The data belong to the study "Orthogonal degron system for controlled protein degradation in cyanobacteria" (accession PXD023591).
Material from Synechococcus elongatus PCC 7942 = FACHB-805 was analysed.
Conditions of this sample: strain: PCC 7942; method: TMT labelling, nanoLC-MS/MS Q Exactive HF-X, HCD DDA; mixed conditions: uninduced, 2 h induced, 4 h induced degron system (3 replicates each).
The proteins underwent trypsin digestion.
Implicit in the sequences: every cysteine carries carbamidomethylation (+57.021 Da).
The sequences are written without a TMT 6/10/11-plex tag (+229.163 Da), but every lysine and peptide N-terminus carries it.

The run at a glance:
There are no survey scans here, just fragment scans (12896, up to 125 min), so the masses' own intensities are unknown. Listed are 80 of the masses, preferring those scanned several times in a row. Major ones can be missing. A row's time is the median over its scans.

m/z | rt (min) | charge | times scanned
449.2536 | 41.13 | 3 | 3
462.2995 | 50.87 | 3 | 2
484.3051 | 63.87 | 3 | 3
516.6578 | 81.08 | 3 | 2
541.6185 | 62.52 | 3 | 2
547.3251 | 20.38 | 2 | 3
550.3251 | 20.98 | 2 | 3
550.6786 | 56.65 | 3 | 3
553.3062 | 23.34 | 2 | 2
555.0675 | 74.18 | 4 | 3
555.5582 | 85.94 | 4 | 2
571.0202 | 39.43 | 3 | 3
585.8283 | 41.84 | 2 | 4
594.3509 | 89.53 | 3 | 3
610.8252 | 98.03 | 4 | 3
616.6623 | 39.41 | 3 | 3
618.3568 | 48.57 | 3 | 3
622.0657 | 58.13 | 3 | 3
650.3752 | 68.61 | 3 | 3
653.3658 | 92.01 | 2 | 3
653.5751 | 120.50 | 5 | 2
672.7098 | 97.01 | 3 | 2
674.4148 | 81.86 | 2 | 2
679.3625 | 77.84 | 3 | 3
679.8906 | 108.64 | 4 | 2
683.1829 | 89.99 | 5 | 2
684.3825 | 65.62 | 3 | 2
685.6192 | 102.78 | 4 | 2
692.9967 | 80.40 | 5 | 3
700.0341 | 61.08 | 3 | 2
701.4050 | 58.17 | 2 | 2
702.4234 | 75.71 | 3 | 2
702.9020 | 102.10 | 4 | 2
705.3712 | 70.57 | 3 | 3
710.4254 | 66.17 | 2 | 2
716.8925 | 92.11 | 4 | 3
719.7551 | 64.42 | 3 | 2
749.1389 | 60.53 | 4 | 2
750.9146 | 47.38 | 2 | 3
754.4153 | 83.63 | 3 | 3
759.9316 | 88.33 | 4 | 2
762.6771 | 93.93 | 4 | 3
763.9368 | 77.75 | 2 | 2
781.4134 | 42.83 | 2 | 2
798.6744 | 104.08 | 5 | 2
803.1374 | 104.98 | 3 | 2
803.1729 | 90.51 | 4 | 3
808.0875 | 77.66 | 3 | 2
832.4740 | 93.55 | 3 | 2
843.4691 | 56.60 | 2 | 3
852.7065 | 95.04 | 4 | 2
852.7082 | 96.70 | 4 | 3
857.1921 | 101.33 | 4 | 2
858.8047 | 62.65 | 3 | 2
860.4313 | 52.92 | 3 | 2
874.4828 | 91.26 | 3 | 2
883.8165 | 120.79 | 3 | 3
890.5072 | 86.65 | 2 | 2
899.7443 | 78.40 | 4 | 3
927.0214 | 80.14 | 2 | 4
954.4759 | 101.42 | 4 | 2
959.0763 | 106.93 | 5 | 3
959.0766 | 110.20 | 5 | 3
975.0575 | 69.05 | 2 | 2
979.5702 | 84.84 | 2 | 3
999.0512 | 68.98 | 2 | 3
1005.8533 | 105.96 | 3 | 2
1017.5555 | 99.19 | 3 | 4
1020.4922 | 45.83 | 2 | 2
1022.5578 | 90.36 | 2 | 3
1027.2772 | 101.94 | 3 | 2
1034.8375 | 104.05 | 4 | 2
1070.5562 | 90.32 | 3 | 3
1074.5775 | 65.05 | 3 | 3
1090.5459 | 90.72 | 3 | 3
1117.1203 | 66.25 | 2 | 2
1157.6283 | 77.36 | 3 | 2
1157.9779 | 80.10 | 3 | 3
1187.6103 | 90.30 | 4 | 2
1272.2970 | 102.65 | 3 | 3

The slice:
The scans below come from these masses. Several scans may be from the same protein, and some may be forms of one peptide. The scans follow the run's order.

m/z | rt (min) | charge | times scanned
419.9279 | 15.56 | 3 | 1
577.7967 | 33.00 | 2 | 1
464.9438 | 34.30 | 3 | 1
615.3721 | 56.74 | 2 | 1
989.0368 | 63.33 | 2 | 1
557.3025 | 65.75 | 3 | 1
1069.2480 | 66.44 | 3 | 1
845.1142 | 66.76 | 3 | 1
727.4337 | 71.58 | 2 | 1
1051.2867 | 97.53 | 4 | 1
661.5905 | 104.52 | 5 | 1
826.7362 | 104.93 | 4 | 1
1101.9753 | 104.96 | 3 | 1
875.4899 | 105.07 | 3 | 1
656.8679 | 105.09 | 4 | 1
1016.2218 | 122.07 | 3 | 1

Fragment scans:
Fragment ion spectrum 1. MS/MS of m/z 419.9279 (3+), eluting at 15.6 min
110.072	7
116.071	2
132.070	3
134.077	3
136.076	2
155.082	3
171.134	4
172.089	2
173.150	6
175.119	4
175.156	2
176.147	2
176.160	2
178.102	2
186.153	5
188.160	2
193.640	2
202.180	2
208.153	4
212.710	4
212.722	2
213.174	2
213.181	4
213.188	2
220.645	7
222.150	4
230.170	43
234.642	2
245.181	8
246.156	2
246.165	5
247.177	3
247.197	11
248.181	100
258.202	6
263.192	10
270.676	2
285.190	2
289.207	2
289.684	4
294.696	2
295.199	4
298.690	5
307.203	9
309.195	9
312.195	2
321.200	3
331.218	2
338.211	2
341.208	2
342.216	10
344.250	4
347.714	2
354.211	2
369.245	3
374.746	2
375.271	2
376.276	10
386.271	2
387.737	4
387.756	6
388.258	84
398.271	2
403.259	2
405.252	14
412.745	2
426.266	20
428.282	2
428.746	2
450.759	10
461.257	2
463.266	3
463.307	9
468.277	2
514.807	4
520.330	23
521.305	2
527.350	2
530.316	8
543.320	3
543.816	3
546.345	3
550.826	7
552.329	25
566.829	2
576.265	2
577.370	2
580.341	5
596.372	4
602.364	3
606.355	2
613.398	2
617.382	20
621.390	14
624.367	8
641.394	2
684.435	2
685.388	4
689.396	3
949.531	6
Peak annotations: 376.276: y1, 463.307: y2, 520.330: y3, 617.382: y4, 309.195: y4++, 386.271: b1, 193.640: b1++, 222.150: b2++, 270.676: b3++, 641.394: b4, 321.200: b4++, 426.266: b2-NH3, 624.367: b4-NH3, 312.195: b4-H2O++, 613.398: a4, 230.170: tag ion
Proposed sequence: RGPTPGSK
Reliability: 99%
Runners-up: nothing close
Source protein: Acyl-[acyl-carrier-protein]--UDP-N-acetylglucosamine O-acyltransferase (Synpcc7942_0931, Q31PQ8)

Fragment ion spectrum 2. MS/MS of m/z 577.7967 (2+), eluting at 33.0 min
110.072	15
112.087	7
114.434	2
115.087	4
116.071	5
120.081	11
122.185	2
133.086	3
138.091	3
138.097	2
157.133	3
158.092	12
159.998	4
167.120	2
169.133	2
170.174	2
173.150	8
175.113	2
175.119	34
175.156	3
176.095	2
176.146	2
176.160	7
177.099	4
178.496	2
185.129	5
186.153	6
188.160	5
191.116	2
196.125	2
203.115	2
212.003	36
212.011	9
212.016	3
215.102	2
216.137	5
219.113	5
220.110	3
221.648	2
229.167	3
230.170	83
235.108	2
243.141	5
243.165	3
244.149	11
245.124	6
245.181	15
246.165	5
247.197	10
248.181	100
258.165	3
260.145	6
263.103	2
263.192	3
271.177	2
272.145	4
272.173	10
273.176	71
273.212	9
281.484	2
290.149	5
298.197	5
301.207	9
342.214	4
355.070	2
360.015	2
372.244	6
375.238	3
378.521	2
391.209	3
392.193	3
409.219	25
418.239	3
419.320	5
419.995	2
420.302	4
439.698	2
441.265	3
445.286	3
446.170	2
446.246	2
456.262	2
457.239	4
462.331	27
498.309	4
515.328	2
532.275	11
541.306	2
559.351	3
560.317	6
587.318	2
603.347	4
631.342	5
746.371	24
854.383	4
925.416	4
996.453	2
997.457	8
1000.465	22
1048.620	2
Peak annotations: 175.119: y1, 409.219: y3, 854.383: y7, 301.207: b1, 372.244: b2, 532.275: b3, 631.342: b4, 746.371: b5, 158.092: y1-NH3, 245.124: y2-NH3, 391.209: y3-H2O, 392.193: y3-NH3, 273.212: a1, 603.347: a4, 112.087: imm(R-NH3), 120.081: imm(F), 230.170: tag ion
Proposed sequence: AACVDFSR
Reliability: 99%
Runners-up: nothing close
Source protein: Arginine biosynthesis bifunctional protein ArgJ (argJ, Q5MZY1)

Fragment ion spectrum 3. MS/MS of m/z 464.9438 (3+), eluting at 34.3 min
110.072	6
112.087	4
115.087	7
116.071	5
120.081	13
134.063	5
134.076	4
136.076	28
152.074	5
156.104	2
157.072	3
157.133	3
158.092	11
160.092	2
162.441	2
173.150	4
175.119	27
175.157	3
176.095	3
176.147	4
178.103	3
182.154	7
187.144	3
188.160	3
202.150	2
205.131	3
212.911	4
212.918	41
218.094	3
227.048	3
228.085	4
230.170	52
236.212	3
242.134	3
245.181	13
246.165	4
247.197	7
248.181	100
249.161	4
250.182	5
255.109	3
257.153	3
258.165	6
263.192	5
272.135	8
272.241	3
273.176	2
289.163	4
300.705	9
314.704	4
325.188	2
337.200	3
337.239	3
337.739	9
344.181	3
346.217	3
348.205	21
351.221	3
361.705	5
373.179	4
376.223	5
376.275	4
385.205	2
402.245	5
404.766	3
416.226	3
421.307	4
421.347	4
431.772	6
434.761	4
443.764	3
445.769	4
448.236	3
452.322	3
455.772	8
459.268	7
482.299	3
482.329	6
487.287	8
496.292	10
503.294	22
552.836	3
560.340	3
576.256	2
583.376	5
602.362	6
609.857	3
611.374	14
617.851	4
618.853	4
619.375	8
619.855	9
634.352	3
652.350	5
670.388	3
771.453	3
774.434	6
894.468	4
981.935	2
Peak annotations: 175.119: y1, 289.163: y2, 402.245: y3, 503.294: y4, 602.362: y5, 894.468: y7, 250.182: b2++, 314.704: b3++, 445.769: b5++, 496.292: b6++, 552.836: b7++, 609.857: b8++, 158.092: y1-NH3, 272.135: y2-NH3, 482.329: b2-NH3, 611.374: b3-NH3, 774.434: b4-NH3, 487.287: b6-H2O++, 459.268: parent-NH3+++, 112.087: imm(R-NH3), 136.076: imm(Y), 230.170: tag ion
Proposed sequence: IREYVTINR
Reliability: 99%
Runners-up: nothing close
Source protein: Acyl-[acyl-carrier-protein]--UDP-N-acetylglucosamine O-acyltransferase (Synpcc7942_0931, Q31PQ8)

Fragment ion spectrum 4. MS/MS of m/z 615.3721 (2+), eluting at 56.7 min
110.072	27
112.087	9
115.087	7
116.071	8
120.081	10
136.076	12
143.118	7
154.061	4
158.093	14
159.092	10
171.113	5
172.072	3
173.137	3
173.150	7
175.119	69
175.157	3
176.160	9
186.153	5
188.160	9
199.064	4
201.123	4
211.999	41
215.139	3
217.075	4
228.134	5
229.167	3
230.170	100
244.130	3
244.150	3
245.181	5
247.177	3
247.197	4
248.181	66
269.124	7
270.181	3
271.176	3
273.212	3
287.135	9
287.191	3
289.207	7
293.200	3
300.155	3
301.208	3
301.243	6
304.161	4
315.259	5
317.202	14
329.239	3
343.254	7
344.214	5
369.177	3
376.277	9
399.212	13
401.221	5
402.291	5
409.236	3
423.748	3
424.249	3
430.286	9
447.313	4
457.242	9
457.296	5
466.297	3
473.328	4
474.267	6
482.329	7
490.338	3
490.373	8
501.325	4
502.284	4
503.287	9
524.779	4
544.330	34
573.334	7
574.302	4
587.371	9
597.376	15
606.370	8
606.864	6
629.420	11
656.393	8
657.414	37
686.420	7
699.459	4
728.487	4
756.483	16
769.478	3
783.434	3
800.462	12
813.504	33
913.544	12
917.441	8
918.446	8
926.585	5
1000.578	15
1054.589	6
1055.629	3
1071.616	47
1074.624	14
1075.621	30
Peak annotations: 175.119: y1, 304.161: y2, 474.267: y4, 573.334: y5, 686.420: y6, 800.462: y7, 913.544: y8, 317.202: b1, 430.286: b2, 544.330: b3, 657.414: b4, 756.483: b5, 813.504: b6, 926.585: b7, 1055.629: b8, 158.093: y1-NH3, 287.135: y2-NH3, 457.242: y4-NH3, 783.434: y7-NH3, 289.207: a1, 402.291: a2, 629.420: a4, 728.487: a5, 606.370: parent-H2O++, 606.864: parent-NH3++, 270.181: internal-LVG, 300.155: internal-GLE, 112.087: imm(R-NH3), 230.170: tag ion
Proposed sequence: SLNLVGLER
Reliability: 99%
Runners-up: nothing close
Source protein: Acyl-[acyl-carrier-protein]--UDP-N-acetylglucosamine O-acyltransferase (Synpcc7942_0931, Q31PQ8)

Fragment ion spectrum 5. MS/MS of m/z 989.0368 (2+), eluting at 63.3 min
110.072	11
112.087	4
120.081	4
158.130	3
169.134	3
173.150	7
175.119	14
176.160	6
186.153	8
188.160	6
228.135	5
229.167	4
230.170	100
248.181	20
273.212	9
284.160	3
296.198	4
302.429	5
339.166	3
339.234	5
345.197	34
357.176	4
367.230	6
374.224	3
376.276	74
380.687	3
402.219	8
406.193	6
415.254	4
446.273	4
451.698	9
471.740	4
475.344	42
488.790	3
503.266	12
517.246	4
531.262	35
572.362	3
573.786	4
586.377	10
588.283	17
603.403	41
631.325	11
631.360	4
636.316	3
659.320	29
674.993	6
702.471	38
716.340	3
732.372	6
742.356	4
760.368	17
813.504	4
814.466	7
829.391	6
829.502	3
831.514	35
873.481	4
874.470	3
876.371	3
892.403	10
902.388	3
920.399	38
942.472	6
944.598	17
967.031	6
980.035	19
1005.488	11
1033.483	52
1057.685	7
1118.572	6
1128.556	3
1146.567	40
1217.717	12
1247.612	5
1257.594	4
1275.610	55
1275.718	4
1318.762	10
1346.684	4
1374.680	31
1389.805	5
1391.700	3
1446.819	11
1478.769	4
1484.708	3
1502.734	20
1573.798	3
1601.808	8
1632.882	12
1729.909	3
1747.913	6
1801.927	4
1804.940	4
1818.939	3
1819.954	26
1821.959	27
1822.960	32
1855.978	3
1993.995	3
Peak annotations: 376.276: y1, 475.344: y2, 603.403: y3, 702.471: y4, 831.514: y5, 944.598: y6, 1057.685: y7, 1217.717: y8, 1318.762: y9, 1389.805: y10, 1446.819: y11, 1632.882: y13, 345.197: b1, 402.219: b2, 531.262: b3, 588.283: b4, 659.320: b5, 760.368: b6, 920.399: b7, 1033.483: b8, 1146.567: b9, 1275.610: b10, 1374.680: b11, 1502.734: b12, 1601.808: b13, 586.377: y3-NH3, 813.504: y5-H2O, 742.356: b6-H2O, 902.388: b7-H2O, 1128.556: b9-H2O, 1257.594: b10-H2O, 374.224: a2, 503.266: a3, 631.325: a5, 732.372: a6, 892.403: a7, 1005.488: a8, 1118.572: a9, 1247.612: a10, 1346.684: a11, 980.035: parent-H2O++, 228.135: internal-VQ, 339.166: internal-EVQ-H2O, 357.176: internal-EVQ, 230.170: tag ion
Proposed sequence: DGEGATCLIEVQVK
Reliability: 99%
Runners-up: nothing close
Source protein: Arginine biosynthesis bifunctional protein ArgJ (argJ, Q5MZY1)

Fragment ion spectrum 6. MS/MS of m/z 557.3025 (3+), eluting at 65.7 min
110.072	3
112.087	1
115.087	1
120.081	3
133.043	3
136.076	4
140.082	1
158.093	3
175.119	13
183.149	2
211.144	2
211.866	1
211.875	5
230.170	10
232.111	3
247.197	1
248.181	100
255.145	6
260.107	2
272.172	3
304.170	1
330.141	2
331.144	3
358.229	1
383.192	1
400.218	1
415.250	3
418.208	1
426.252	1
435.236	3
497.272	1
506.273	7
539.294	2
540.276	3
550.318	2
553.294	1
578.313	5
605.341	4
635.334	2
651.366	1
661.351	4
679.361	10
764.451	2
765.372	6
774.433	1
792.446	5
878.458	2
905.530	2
Peak annotations: 175.119: y1, 272.172: y2, 435.236: y3, 506.273: y4, 605.341: y5, 765.372: y6, 383.192: y6++, 878.458: y7, 358.229: b1, 415.250: b2, 578.313: b3, 679.361: b4, 792.446: b5, 905.530: b6, 158.093: y1-NH3, 255.145: y2-NH3, 418.208: y3-NH3, 661.351: b4-H2O, 774.433: b5-H2O, 550.318: a3, 651.366: a4, 764.451: a5, 331.144: internal-CVA, 112.087: imm(R-NH3), 133.043: imm(C(cam)), 136.076: imm(Y), 230.170: tag ion
Proposed sequence: QGYTLLCVAYPR
Reliability: 99%
Runners-up: nothing close
Source protein: Ferredoxin-2 (petF2, P08451)

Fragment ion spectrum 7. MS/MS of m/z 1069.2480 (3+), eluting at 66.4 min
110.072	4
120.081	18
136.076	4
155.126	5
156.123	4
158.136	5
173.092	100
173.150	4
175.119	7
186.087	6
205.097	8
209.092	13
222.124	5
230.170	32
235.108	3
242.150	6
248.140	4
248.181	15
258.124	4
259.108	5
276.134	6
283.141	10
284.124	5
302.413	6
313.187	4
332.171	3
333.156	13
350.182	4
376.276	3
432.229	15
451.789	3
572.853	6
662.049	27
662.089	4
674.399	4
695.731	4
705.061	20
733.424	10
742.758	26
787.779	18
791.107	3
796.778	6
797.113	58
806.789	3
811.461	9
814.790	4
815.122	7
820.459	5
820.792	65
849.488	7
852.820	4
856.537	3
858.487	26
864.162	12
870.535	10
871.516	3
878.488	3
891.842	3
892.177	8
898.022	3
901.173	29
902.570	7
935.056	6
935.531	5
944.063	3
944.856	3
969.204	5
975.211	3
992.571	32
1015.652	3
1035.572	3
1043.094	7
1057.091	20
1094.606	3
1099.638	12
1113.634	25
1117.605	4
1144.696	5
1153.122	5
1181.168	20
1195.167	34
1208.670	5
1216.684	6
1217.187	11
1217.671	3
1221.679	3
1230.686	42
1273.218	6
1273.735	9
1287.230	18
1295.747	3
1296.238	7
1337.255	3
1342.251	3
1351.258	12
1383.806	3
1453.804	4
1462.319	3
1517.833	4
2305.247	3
Peak annotations: 173.092: y2, 432.229: b2, 902.570: b4, 451.789: b4++, 1015.652: b5, 1144.696: b6, 572.853: b6++, 870.535: b9++, 935.056: b10++, 992.571: b11++, 1057.091: b12++, 1113.634: b13++, 1195.167: b14++, 1230.686: b15++, 1287.230: b16++, 1351.258: b17++, 283.141: y3-H2O, 284.124: y3-NH3, 1221.679: b15-H2O++, 1342.251: b17-H2O++, 313.187: internal-ALQ, 333.156: internal-QFG, 110.072: imm(H), 120.081: imm(F), 136.076: imm(Y), 230.170: tag ion
Proposed sequence: SDLKIETHKEDELYALQFGQPG
Reliability: 99%
Runners-up: nothing close
Source protein: Ferredoxin-2 (petF2, P08451)

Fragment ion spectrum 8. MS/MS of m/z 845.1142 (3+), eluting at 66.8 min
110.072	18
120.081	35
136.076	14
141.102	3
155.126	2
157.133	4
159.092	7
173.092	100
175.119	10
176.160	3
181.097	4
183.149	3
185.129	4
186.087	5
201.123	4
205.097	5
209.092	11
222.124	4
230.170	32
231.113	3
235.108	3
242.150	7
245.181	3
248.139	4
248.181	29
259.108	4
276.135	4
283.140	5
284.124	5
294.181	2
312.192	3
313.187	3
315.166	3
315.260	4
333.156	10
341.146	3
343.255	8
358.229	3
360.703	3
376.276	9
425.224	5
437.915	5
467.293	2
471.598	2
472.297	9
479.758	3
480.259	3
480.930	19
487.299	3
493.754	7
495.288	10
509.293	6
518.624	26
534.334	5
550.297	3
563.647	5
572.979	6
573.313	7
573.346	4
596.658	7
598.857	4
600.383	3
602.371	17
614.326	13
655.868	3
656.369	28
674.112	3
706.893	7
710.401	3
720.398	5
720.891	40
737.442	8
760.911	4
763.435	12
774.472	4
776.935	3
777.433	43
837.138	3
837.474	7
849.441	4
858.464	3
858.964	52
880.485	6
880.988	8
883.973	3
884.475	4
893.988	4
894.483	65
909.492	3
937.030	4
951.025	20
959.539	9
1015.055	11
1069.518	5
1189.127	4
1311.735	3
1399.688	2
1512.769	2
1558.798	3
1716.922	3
Relative to scan 7, the neutral mass is about 672.40 Da lighter. Recurring here: that scan's y2. Moved by the same mass, divided by the ion's charge: that scan's b5 to 343.255 (b1 here), b6 to 472.297 (b2 here), b9++ to 534.334 (b5++ here), b10++ to 598.857 (b6++ here), b11++ to 656.369 (b7++ here).
Peak annotations: 173.092: y2, 343.255: b1, 472.297: b2, 573.346: b3, 710.401: b4, 534.334: b5++, 598.857: b6++, 1311.735: b7, 656.369: b7++, 720.891: b8++, 777.433: b9++, 1716.922: b10, 858.964: b10++, 894.483: b11++, 951.025: b12++, 1015.055: b13++, 283.140: y3-H2O, 284.124: y3-NH3, 341.146: y4-NH3, 315.260: a1, 157.133: internal-AL-CO, 185.129: internal-AL, 186.087: internal-GQ, 205.097: internal-FG, 235.108: internal-YA, 242.150: internal-LQ, 248.139: internal-QF-CO, 276.135: internal-QF, 313.187: internal-ALQ, 333.156: internal-QFG, 110.072: imm(H), 120.081: imm(F), 136.076: imm(Y), 230.170: tag ion
Proposed sequence: IETHKEDELYALQFGQPG
Reliability: 99%
Runners-up: nothing close
Source protein: Ferredoxin-2 (petF2, P08451)

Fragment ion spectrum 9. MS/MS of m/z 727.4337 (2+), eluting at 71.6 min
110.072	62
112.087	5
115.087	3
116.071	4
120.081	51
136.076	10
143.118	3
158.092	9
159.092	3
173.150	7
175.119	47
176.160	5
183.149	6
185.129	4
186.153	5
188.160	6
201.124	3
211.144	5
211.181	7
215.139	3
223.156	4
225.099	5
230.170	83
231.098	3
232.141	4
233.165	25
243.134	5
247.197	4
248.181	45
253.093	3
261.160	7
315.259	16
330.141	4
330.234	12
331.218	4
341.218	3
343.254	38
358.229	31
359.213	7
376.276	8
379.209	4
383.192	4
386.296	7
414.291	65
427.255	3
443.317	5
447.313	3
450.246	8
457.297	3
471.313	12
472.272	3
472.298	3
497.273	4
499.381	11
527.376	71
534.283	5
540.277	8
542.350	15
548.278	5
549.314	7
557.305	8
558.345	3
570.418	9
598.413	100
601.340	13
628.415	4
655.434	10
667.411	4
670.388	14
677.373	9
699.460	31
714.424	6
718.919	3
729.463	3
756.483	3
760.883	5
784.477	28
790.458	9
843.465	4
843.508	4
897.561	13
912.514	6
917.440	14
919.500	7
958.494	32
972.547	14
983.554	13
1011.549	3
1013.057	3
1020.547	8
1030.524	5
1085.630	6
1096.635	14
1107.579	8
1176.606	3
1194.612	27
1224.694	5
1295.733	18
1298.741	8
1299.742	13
Peak annotations: 175.119: y1, 557.305: y5, 670.388: y6, 912.514: y8, 983.554: y9, 1096.635: y10, 358.229: b1, 471.313: b2, 542.350: b3, 655.434: b4, 784.477: b5, 897.561: b6, 158.092: y1-NH3, 330.141: y3-NH3, 540.277: y5-NH3, 330.234: a1, 443.317: a2, 756.483: a5, 718.919: parent-NH3++, 112.087: imm(R-NH3), 230.170: tag ion
Proposed sequence: QIALELPLGDR
Reliability: 99%
Runners-up: nothing close
Source protein: Arginine biosynthesis bifunctional protein ArgJ (argJ, Q5MZY1)

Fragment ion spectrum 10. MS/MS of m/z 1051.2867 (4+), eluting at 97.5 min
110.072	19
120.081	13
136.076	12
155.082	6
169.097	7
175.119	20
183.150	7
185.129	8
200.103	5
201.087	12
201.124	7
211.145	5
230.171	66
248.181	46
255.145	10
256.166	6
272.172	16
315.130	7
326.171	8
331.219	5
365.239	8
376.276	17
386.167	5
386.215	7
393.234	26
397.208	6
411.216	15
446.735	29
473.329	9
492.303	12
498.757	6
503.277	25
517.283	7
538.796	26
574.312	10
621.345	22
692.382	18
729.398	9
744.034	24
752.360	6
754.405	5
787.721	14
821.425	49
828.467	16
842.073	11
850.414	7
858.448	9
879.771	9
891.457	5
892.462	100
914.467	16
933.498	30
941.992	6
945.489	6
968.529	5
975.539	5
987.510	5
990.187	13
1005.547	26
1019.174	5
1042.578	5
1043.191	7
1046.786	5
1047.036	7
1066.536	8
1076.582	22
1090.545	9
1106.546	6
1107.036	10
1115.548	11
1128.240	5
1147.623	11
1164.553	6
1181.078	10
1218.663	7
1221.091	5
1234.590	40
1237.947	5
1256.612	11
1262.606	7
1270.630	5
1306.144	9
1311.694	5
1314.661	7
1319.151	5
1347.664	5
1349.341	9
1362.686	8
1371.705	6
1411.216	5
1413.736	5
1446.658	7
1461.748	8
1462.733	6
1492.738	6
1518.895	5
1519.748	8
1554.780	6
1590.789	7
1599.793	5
Peak annotations: 175.119: y1, 272.172: y2, 933.498: y7, 1234.590: y10, 1446.658: y12, 850.414: y14++, 1115.548: y18++, 744.034: y18+++, 1314.661: y22++, 914.467: y23+++, 1492.738: y26++, 1019.174: y27+++, 1066.536: y29+++, 1270.630: y35+++, 393.234: b1, 492.303: b2, 621.345: b3, 692.382: b4, 821.425: b5, 892.462: b6, 1005.547: b7, 1076.582: b8, 1147.623: b9, 1218.663: b10, 1461.748: b13, 990.187: b26+++, 1090.545: b29+++, 255.145: y2-NH3, 1106.546: y18-H2O++, 1107.036: y18-NH3++, 1164.553: y19-NH3++, 1221.091: y20-NH3++, 1256.612: y21-NH3++, 1306.144: y22-NH3++, 1362.686: y23-NH3++, 1519.748: y27-NH3++, 1554.780: y28-H2O++, 1590.789: y29-NH3++, 365.239: a1, 1046.786: parent-H2O++++, 1047.036: parent-NH3++++, 183.150: internal-IP-CO, 185.129: internal-AI, 200.103: internal-AAG, 201.087: internal-EA, 211.145: internal-IP, 256.166: internal-AIA, 315.130: internal-AGAD, 120.081: imm(F), 136.076: imm(Y), 230.171: tag ion
Proposed sequence: YVEAEAIAAAGADIVALDCTLRPRPDGEDFCQIIPR
Reliability: 99%
Runners-up: nothing close
Source protein: Putative N-acetylmannosamine-6-phosphate 2-epimerase (nanE, Q31KC5)

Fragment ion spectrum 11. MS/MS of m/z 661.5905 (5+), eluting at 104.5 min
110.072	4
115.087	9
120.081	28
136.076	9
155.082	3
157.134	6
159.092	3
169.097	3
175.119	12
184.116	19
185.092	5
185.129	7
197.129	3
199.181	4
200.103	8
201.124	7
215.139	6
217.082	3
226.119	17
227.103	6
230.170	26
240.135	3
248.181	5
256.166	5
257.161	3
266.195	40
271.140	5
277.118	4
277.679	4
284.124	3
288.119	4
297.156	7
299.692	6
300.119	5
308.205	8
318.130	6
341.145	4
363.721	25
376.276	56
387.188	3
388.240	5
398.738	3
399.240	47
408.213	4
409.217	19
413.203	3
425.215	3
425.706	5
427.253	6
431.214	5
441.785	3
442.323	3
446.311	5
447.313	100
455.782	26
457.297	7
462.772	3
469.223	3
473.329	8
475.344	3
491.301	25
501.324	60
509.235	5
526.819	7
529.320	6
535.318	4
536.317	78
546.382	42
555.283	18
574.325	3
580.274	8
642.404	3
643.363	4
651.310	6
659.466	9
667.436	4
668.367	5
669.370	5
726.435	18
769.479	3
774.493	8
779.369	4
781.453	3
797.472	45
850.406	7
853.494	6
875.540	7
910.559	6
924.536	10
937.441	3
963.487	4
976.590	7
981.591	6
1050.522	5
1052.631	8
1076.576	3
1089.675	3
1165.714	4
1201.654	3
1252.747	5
Peak annotations: 376.276: y1, 447.313: y2, 546.382: y3, 659.466: y4, 774.493: y5, 875.540: y6, 976.590: y7, 1089.675: y8, 388.240: b2, 501.324: b3, 726.435: b5, 797.472: b6, 910.559: b7, 981.591: b8, 1052.631: b9, 1165.714: b10, 1252.747: b11, 473.329: a3, 769.479: a6, 226.119: internal-GPA, 240.135: internal-PAA, 256.166: internal-AIA, 271.140: internal-AAQ, 284.124: internal-PEG, 297.156: internal-PQA, 300.119: internal-TTD-H2O, 318.130: internal-TTD, 341.145: internal-PEGG, 431.214: internal-LTTD, 509.235: internal-PEGGPA, 230.170: tag ion
Proposed sequence: TGIPQAIAALSPEGGPAAAQAILTTDLVAK
Reliability: 90%
Runners-up: nothing close
Source protein: Arginine biosynthesis bifunctional protein ArgJ (argJ, Q5MZY1)

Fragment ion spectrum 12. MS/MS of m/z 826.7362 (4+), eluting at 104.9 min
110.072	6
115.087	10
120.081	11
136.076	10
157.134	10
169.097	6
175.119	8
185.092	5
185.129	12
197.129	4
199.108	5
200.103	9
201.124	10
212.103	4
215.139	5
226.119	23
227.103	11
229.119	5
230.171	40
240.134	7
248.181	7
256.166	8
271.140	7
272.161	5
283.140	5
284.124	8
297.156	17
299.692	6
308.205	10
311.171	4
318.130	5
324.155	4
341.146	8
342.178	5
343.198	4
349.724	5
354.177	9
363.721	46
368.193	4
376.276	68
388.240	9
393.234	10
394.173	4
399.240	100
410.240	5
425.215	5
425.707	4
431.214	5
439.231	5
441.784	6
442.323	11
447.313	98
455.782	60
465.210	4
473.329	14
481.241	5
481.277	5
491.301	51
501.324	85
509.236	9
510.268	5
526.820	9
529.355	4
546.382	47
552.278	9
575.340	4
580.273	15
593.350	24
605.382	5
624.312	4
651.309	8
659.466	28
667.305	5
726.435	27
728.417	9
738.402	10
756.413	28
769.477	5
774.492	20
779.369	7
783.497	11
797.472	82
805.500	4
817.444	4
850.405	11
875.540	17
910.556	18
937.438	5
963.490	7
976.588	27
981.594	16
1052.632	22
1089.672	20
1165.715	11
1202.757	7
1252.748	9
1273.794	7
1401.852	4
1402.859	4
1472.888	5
The same neutral mass as scan 11, at another charge and at about the same time. Shared peaks include scan 11's y1, y2, y3, y4, y5, y6, y7 and y8.
Peak annotations: 376.276: y1, 447.313: y2, 546.382: y3, 659.466: y4, 774.492: y5, 875.540: y6, 976.588: y7, 1089.672: y8, 1202.757: y9, 1273.794: y10, 1401.852: y11, 1472.888: y12, 388.240: b2, 501.324: b3, 726.435: b5, 797.472: b6, 910.556: b7, 981.594: b8, 1052.632: b9, 1165.715: b10, 1252.748: b11, 529.355: y3-NH3, 473.329: a3, 769.477: a6, 157.134: internal-AI-CO, 169.097: internal-PA, 185.092: internal-SP, 185.129: internal-AI, 197.129: internal-LT-H2O, 199.108: internal-PE-CO, 200.103: internal-QA, 201.124: internal-LS, 212.103: internal-GGP, 215.139: internal-LT, 226.119: internal-PQ, 227.103: internal-PE, 229.119: internal-DL, 240.134: internal-PAA, 256.166: internal-AIA, 271.140: internal-AAQ, 272.161: internal-ALS, 283.140: internal-GGPA, 284.124: internal-PEG, 297.156: internal-PQA, 311.171: internal-PAAA, 318.130: internal-TTD, 341.146: internal-PEGG, 342.178: internal-AAAQ, 343.198: internal-AALS, 410.240: internal-IPQA, 431.214: internal-LTTD, 439.231: internal-PAAAQ, 481.277: internal-PQAIA, 509.236: internal-PEGGPA, 510.268: internal-PAAAQA, 230.171: tag ion, 1402.859: y11 13C
Proposed sequence: TGIPQAIAALSPEGGPAAAQAILTTDLVAK
Reliability: 90%
Runners-up: nothing close
Source protein: Arginine biosynthesis bifunctional protein ArgJ (argJ, Q5MZY1)

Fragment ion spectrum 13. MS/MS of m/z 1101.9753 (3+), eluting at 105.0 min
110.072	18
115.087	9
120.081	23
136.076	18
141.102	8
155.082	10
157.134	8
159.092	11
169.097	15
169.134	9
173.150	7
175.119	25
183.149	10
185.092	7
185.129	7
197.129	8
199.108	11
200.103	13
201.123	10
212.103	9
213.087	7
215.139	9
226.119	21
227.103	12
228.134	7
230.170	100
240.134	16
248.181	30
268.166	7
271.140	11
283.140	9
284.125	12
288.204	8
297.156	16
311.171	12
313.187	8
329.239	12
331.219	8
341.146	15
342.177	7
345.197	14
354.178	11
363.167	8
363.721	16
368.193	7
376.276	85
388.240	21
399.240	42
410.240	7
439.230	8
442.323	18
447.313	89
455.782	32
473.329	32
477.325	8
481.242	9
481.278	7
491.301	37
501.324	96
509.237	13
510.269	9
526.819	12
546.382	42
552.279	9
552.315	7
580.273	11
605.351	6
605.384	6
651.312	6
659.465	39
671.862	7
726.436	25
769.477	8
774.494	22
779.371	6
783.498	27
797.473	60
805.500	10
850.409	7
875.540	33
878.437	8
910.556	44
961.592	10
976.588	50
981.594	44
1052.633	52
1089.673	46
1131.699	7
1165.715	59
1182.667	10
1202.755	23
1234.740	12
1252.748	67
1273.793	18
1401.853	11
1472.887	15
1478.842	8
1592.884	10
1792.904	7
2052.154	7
The same neutral mass as scan 12, at another charge and at about the same time. Shared peaks include that scan's y5, y6, y7, y8, y9, y10, y11 and y12.
Peak annotations: 376.276: y1, 447.313: y2, 546.382: y3, 659.465: y4, 774.494: y5, 875.540: y6, 976.588: y7, 1089.673: y8, 1202.755: y9, 1273.793: y10, 1401.853: y11, 1472.887: y12, 2052.154: y19, 331.219: b1, 388.240: b2, 501.324: b3, 726.436: b5, 797.473: b6, 910.556: b7, 981.594: b8, 1052.633: b9, 1165.715: b10, 1252.748: b11, 1478.842: b13, 1592.884: b15, 1234.740: b11-H2O, 473.329: a3, 769.477: a6, 141.102: internal-PA-CO, 155.082: internal-GP, 157.134: internal-AI-CO, 169.097: internal-PA, 185.092: internal-SP, 185.129: internal-AI, 197.129: internal-LT-H2O, 199.108: internal-PE-CO, 200.103: internal-QA, 201.123: internal-LS, 212.103: internal-GGP, 215.139: internal-LT, 226.119: internal-PQ, 227.103: internal-PE, 240.134: internal-PAA, 268.166: internal-GIP, 271.140: internal-AAQ, 283.140: internal-GGPA, 284.125: internal-PEG, 297.156: internal-PQA, 311.171: internal-PAAA, 313.187: internal-QAI, 341.146: internal-PEGG, 342.177: internal-AAAQ, 410.240: internal-IPQA, 439.230: internal-PAAAQ, 481.278: internal-PQAIA, 509.237: internal-PEGGPA, 510.269: internal-PAAAQA, 552.315: internal-PQAIAA, 230.170: tag ion
Proposed sequence: TGIPQAIAALSPEGGPAAAQAILTTDLVAK
Reliability: 99%
Runners-up: nothing close
Source protein: Arginine biosynthesis bifunctional protein ArgJ (argJ, Q5MZY1)

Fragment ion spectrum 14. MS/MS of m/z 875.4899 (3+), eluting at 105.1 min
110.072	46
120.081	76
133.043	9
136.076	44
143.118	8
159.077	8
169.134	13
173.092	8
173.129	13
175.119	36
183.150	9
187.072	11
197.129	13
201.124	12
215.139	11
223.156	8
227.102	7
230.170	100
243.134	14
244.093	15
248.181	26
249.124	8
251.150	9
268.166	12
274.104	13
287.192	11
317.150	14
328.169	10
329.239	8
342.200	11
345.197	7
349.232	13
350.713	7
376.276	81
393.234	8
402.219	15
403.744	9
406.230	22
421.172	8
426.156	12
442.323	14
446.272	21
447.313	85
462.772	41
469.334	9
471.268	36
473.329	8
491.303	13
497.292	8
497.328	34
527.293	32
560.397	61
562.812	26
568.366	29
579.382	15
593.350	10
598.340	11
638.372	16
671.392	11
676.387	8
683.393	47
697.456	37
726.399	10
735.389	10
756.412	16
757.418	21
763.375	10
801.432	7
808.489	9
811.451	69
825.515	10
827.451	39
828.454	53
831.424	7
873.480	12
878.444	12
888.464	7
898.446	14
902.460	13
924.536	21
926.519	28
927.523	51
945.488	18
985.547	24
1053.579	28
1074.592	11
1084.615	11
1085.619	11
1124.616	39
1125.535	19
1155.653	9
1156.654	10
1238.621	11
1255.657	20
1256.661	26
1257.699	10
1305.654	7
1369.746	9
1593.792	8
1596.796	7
Peak annotations: 376.276: y1, 447.313: y2, 560.397: y3, 697.456: y4, 349.232: y4++, 825.515: y5, 985.547: y6, 1084.615: y7, 1155.653: y8, 287.192: b1, 497.328: b3, 568.366: b4, 683.393: b5, 811.451: b6, 924.536: b7, 1053.579: b8, 1124.616: b9, 1255.657: b10, 808.489: y5-NH3, 676.387: y10-H2O++, 1238.621: b10-NH3, 469.334: a3, 426.156: internal-CQH, 110.072: imm(H), 133.043: imm(C(cam)), 230.170: tag ion, 1085.619: y7 13C, 1156.654: y8 13C, 1256.661: b10 13C
Proposed sequence: GPIADQLEAMLTAVCQHLAK
Reliability: 90%
Runners-up: nothing close
Source protein: Arginine biosynthesis bifunctional protein ArgJ (argJ, Q5MZY1)

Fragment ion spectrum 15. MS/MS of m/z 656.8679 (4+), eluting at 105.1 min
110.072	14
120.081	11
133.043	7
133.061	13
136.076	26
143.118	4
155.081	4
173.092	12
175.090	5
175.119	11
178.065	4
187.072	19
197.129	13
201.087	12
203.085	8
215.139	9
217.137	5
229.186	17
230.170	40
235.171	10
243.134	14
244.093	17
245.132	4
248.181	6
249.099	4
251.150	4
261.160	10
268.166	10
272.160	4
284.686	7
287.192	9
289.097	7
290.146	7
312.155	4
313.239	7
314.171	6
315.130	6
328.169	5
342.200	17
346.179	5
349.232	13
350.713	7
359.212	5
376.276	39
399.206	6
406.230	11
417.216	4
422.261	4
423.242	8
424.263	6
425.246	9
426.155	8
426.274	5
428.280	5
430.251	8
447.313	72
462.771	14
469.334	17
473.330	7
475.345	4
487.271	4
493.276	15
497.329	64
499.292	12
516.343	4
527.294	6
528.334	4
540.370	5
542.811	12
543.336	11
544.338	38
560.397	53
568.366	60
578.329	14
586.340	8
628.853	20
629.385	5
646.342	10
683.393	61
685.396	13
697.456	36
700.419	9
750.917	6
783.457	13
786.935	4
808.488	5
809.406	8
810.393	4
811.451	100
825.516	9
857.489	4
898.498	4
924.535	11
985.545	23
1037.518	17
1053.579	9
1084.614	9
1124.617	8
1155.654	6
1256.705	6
The same neutral mass as scan 14, in a different charge state and at about the same time. Recurring here: that scan's y2, y3, y4, y4++, y5, y6, y7 and y8.
Peak annotations: 376.276: y1, 447.313: y2, 560.397: y3, 697.456: y4, 349.232: y4++, 825.516: y5, 985.545: y6, 493.276: y6++, 1084.614: y7, 542.811: y7++, 1155.654: y8, 578.329: y8++, 1256.705: y9, 628.853: y9++, 685.396: y10++, 750.917: y11++, 287.192: b1, 497.329: b3, 568.366: b4, 683.393: b5, 811.451: b6, 924.535: b7, 1053.579: b8, 1124.617: b9, 808.488: y5-NH3, 898.498: y14-H2O++, 469.334: a3, 540.370: a4, 783.457: a6, 155.081: internal-TA-H2O, 173.092: internal-TA, 175.090: internal-AM-CO, 187.072: internal-AD, 197.129: internal-LT-H2O, 201.087: internal-EA, 203.085: internal-AM, 215.139: internal-LT, 217.137: internal-ML-CO, 243.134: internal-LE, 244.093: internal-DQ, 245.132: internal-ML, 251.150: internal-HL, 272.160: internal-TAV, 289.097: internal-CQ, 314.171: internal-LEA, 315.130: internal-ADQ, 328.169: internal-MLT-H2O, 346.179: internal-MLT, 417.216: internal-AMLT, 426.155: internal-CQH, 110.072: imm(H), 133.043: imm(C(cam)), 230.170: tag ion
Proposed sequence: GPIADQLEAMLTAVCQHLAK
Reliability: 99%
Runners-up: nothing close
Source protein: Arginine biosynthesis bifunctional protein ArgJ (argJ, Q5MZY1)

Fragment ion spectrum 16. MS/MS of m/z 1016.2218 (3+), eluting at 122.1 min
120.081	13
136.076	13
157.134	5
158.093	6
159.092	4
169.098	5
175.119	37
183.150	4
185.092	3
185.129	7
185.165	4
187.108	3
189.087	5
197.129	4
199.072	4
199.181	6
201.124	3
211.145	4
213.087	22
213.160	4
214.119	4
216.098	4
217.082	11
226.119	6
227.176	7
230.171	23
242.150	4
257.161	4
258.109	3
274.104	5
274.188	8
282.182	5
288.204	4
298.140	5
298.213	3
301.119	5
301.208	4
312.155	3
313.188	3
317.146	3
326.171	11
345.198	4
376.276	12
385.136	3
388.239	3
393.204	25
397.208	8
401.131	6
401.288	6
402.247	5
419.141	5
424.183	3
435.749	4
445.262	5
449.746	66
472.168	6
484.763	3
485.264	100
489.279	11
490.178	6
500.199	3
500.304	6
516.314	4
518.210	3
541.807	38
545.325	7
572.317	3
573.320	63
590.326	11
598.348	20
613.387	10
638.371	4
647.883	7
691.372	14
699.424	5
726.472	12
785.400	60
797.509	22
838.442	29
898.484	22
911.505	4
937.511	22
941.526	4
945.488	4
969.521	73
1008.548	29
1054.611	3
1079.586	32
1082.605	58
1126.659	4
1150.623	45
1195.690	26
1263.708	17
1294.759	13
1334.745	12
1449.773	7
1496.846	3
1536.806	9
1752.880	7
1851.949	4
Peak annotations: 175.119: y1, 274.188: y2, 402.247: y3, 489.279: y4, 590.326: y5, 691.372: y6, 838.442: y7, 937.511: y8, 1008.548: y9, 1079.586: y10, 1150.623: y11, 1263.708: y12, 1334.745: y13, 1449.773: y14, 1536.806: y15, 1752.880: y17, 1851.949: y18, 301.208: b1, 388.239: b2, 445.262: b3, 573.320: b4, 785.400: b6, 898.484: b7, 969.521: b8, 1082.605: b9, 1195.690: b10, 1294.759: b11, 158.093: y1-NH3, 257.161: y2-NH3, 572.317: y5-H2O, 545.325: a4, 941.526: a8, 1054.611: a9, 157.134: internal-LA-CO, 169.098: internal-VS-H2O, 185.092: internal-PD-CO, 185.129: internal-LA, 185.165: internal-IV-CO, 187.108: internal-VS, 189.087: internal-TS, 199.072: internal-SE-H2O, 199.181: internal-LI-CO, 213.087: internal-PD, 213.160: internal-IV, 214.119: internal-AAA, 216.098: internal-SQ, 217.082: internal-SE, 226.119: internal-QP, 227.176: internal-LI, 242.150: internal-AAV, 274.104: internal-SDA, 298.213: internal-LAL, 313.188: internal-AAAV, 317.146: internal-TSQ, 326.171: internal-PDL, 397.208: internal-PDLA, 419.141: internal-SESD, 120.081: imm(F), 230.171: tag ion
Proposed sequence: ASGQPDLALIVSESDAIAAAVFTTSQVR
Reliability: 99%
Runners-up: nothing close
Source protein: Arginine biosynthesis bifunctional protein ArgJ (argJ, Q5MZY1)

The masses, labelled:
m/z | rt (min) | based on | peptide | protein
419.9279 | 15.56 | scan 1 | RGPTPGSK | Acyl-[acyl-carrier-protein]--UDP-N-acetylglucosamine O-acyltransferase (Q31PQ8)
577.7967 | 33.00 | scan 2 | AACVDFSR | argJ
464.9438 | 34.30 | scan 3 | IREYVTINR | Acyl-[acyl-carrier-protein]--UDP-N-acetylglucosamine O-acyltransferase (Q31PQ8)
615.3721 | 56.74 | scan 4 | SLNLVGLER | Acyl-[acyl-carrier-protein]--UDP-N-acetylglucosamine O-acyltransferase (Q31PQ8)
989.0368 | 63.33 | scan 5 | DGEGATCLIEVQVK | argJ
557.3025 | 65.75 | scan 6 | QGYTLLCVAYPR | petF2
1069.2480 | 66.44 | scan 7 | SDLKIETHKEDELYALQFGQPG | petF2
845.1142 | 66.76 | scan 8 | IETHKEDELYALQFGQPG | petF2
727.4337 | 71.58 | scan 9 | QIALELPLGDR | argJ
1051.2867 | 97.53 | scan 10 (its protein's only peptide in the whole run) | YVEAEAIAAAGADIVALDCTLRPRPDGEDFCQIIPR | nanE (rests on one peptide)
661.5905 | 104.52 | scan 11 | TGIPQAIAALSPEGGPAAAQAILTTDLVAK | argJ
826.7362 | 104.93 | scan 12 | TGIPQAIAALSPEGGPAAAQAILTTDLVAK | argJ
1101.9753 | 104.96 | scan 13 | TGIPQAIAALSPEGGPAAAQAILTTDLVAK | argJ
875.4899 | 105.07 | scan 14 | GPIADQLEAMLTAVCQHLAK | argJ
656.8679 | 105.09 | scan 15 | GPIADQLEAMLTAVCQHLAK | argJ
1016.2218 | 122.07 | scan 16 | ASGQPDLALIVSESDAIAAAVFTTSQVR | argJ

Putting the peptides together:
- Scans 1, 3 and 4: 3 peptides of Acyl-[acyl-carrier-protein]--UDP-N-acetylglucosamine O-acyltransferase (Synpcc7942_0931, Q31PQ8). These scans cover residues 89-97, 192-200 and 261-268 of its 268 residues.
- Scans 2, 5, 9, 11, 12, 13, 14, 15 and 16: 6 peptides of Arginine biosynthesis bifunctional protein ArgJ (argJ, Q5MZY1). These scans cover residues 30-65, 133-173, 253-272 and 277-290 of its 415 residues.
- Scans 6, 7 and 8: 3 peptides of Ferredoxin-2 (petF2, P08451). These scans cover residues 72-105 of its 105 residues.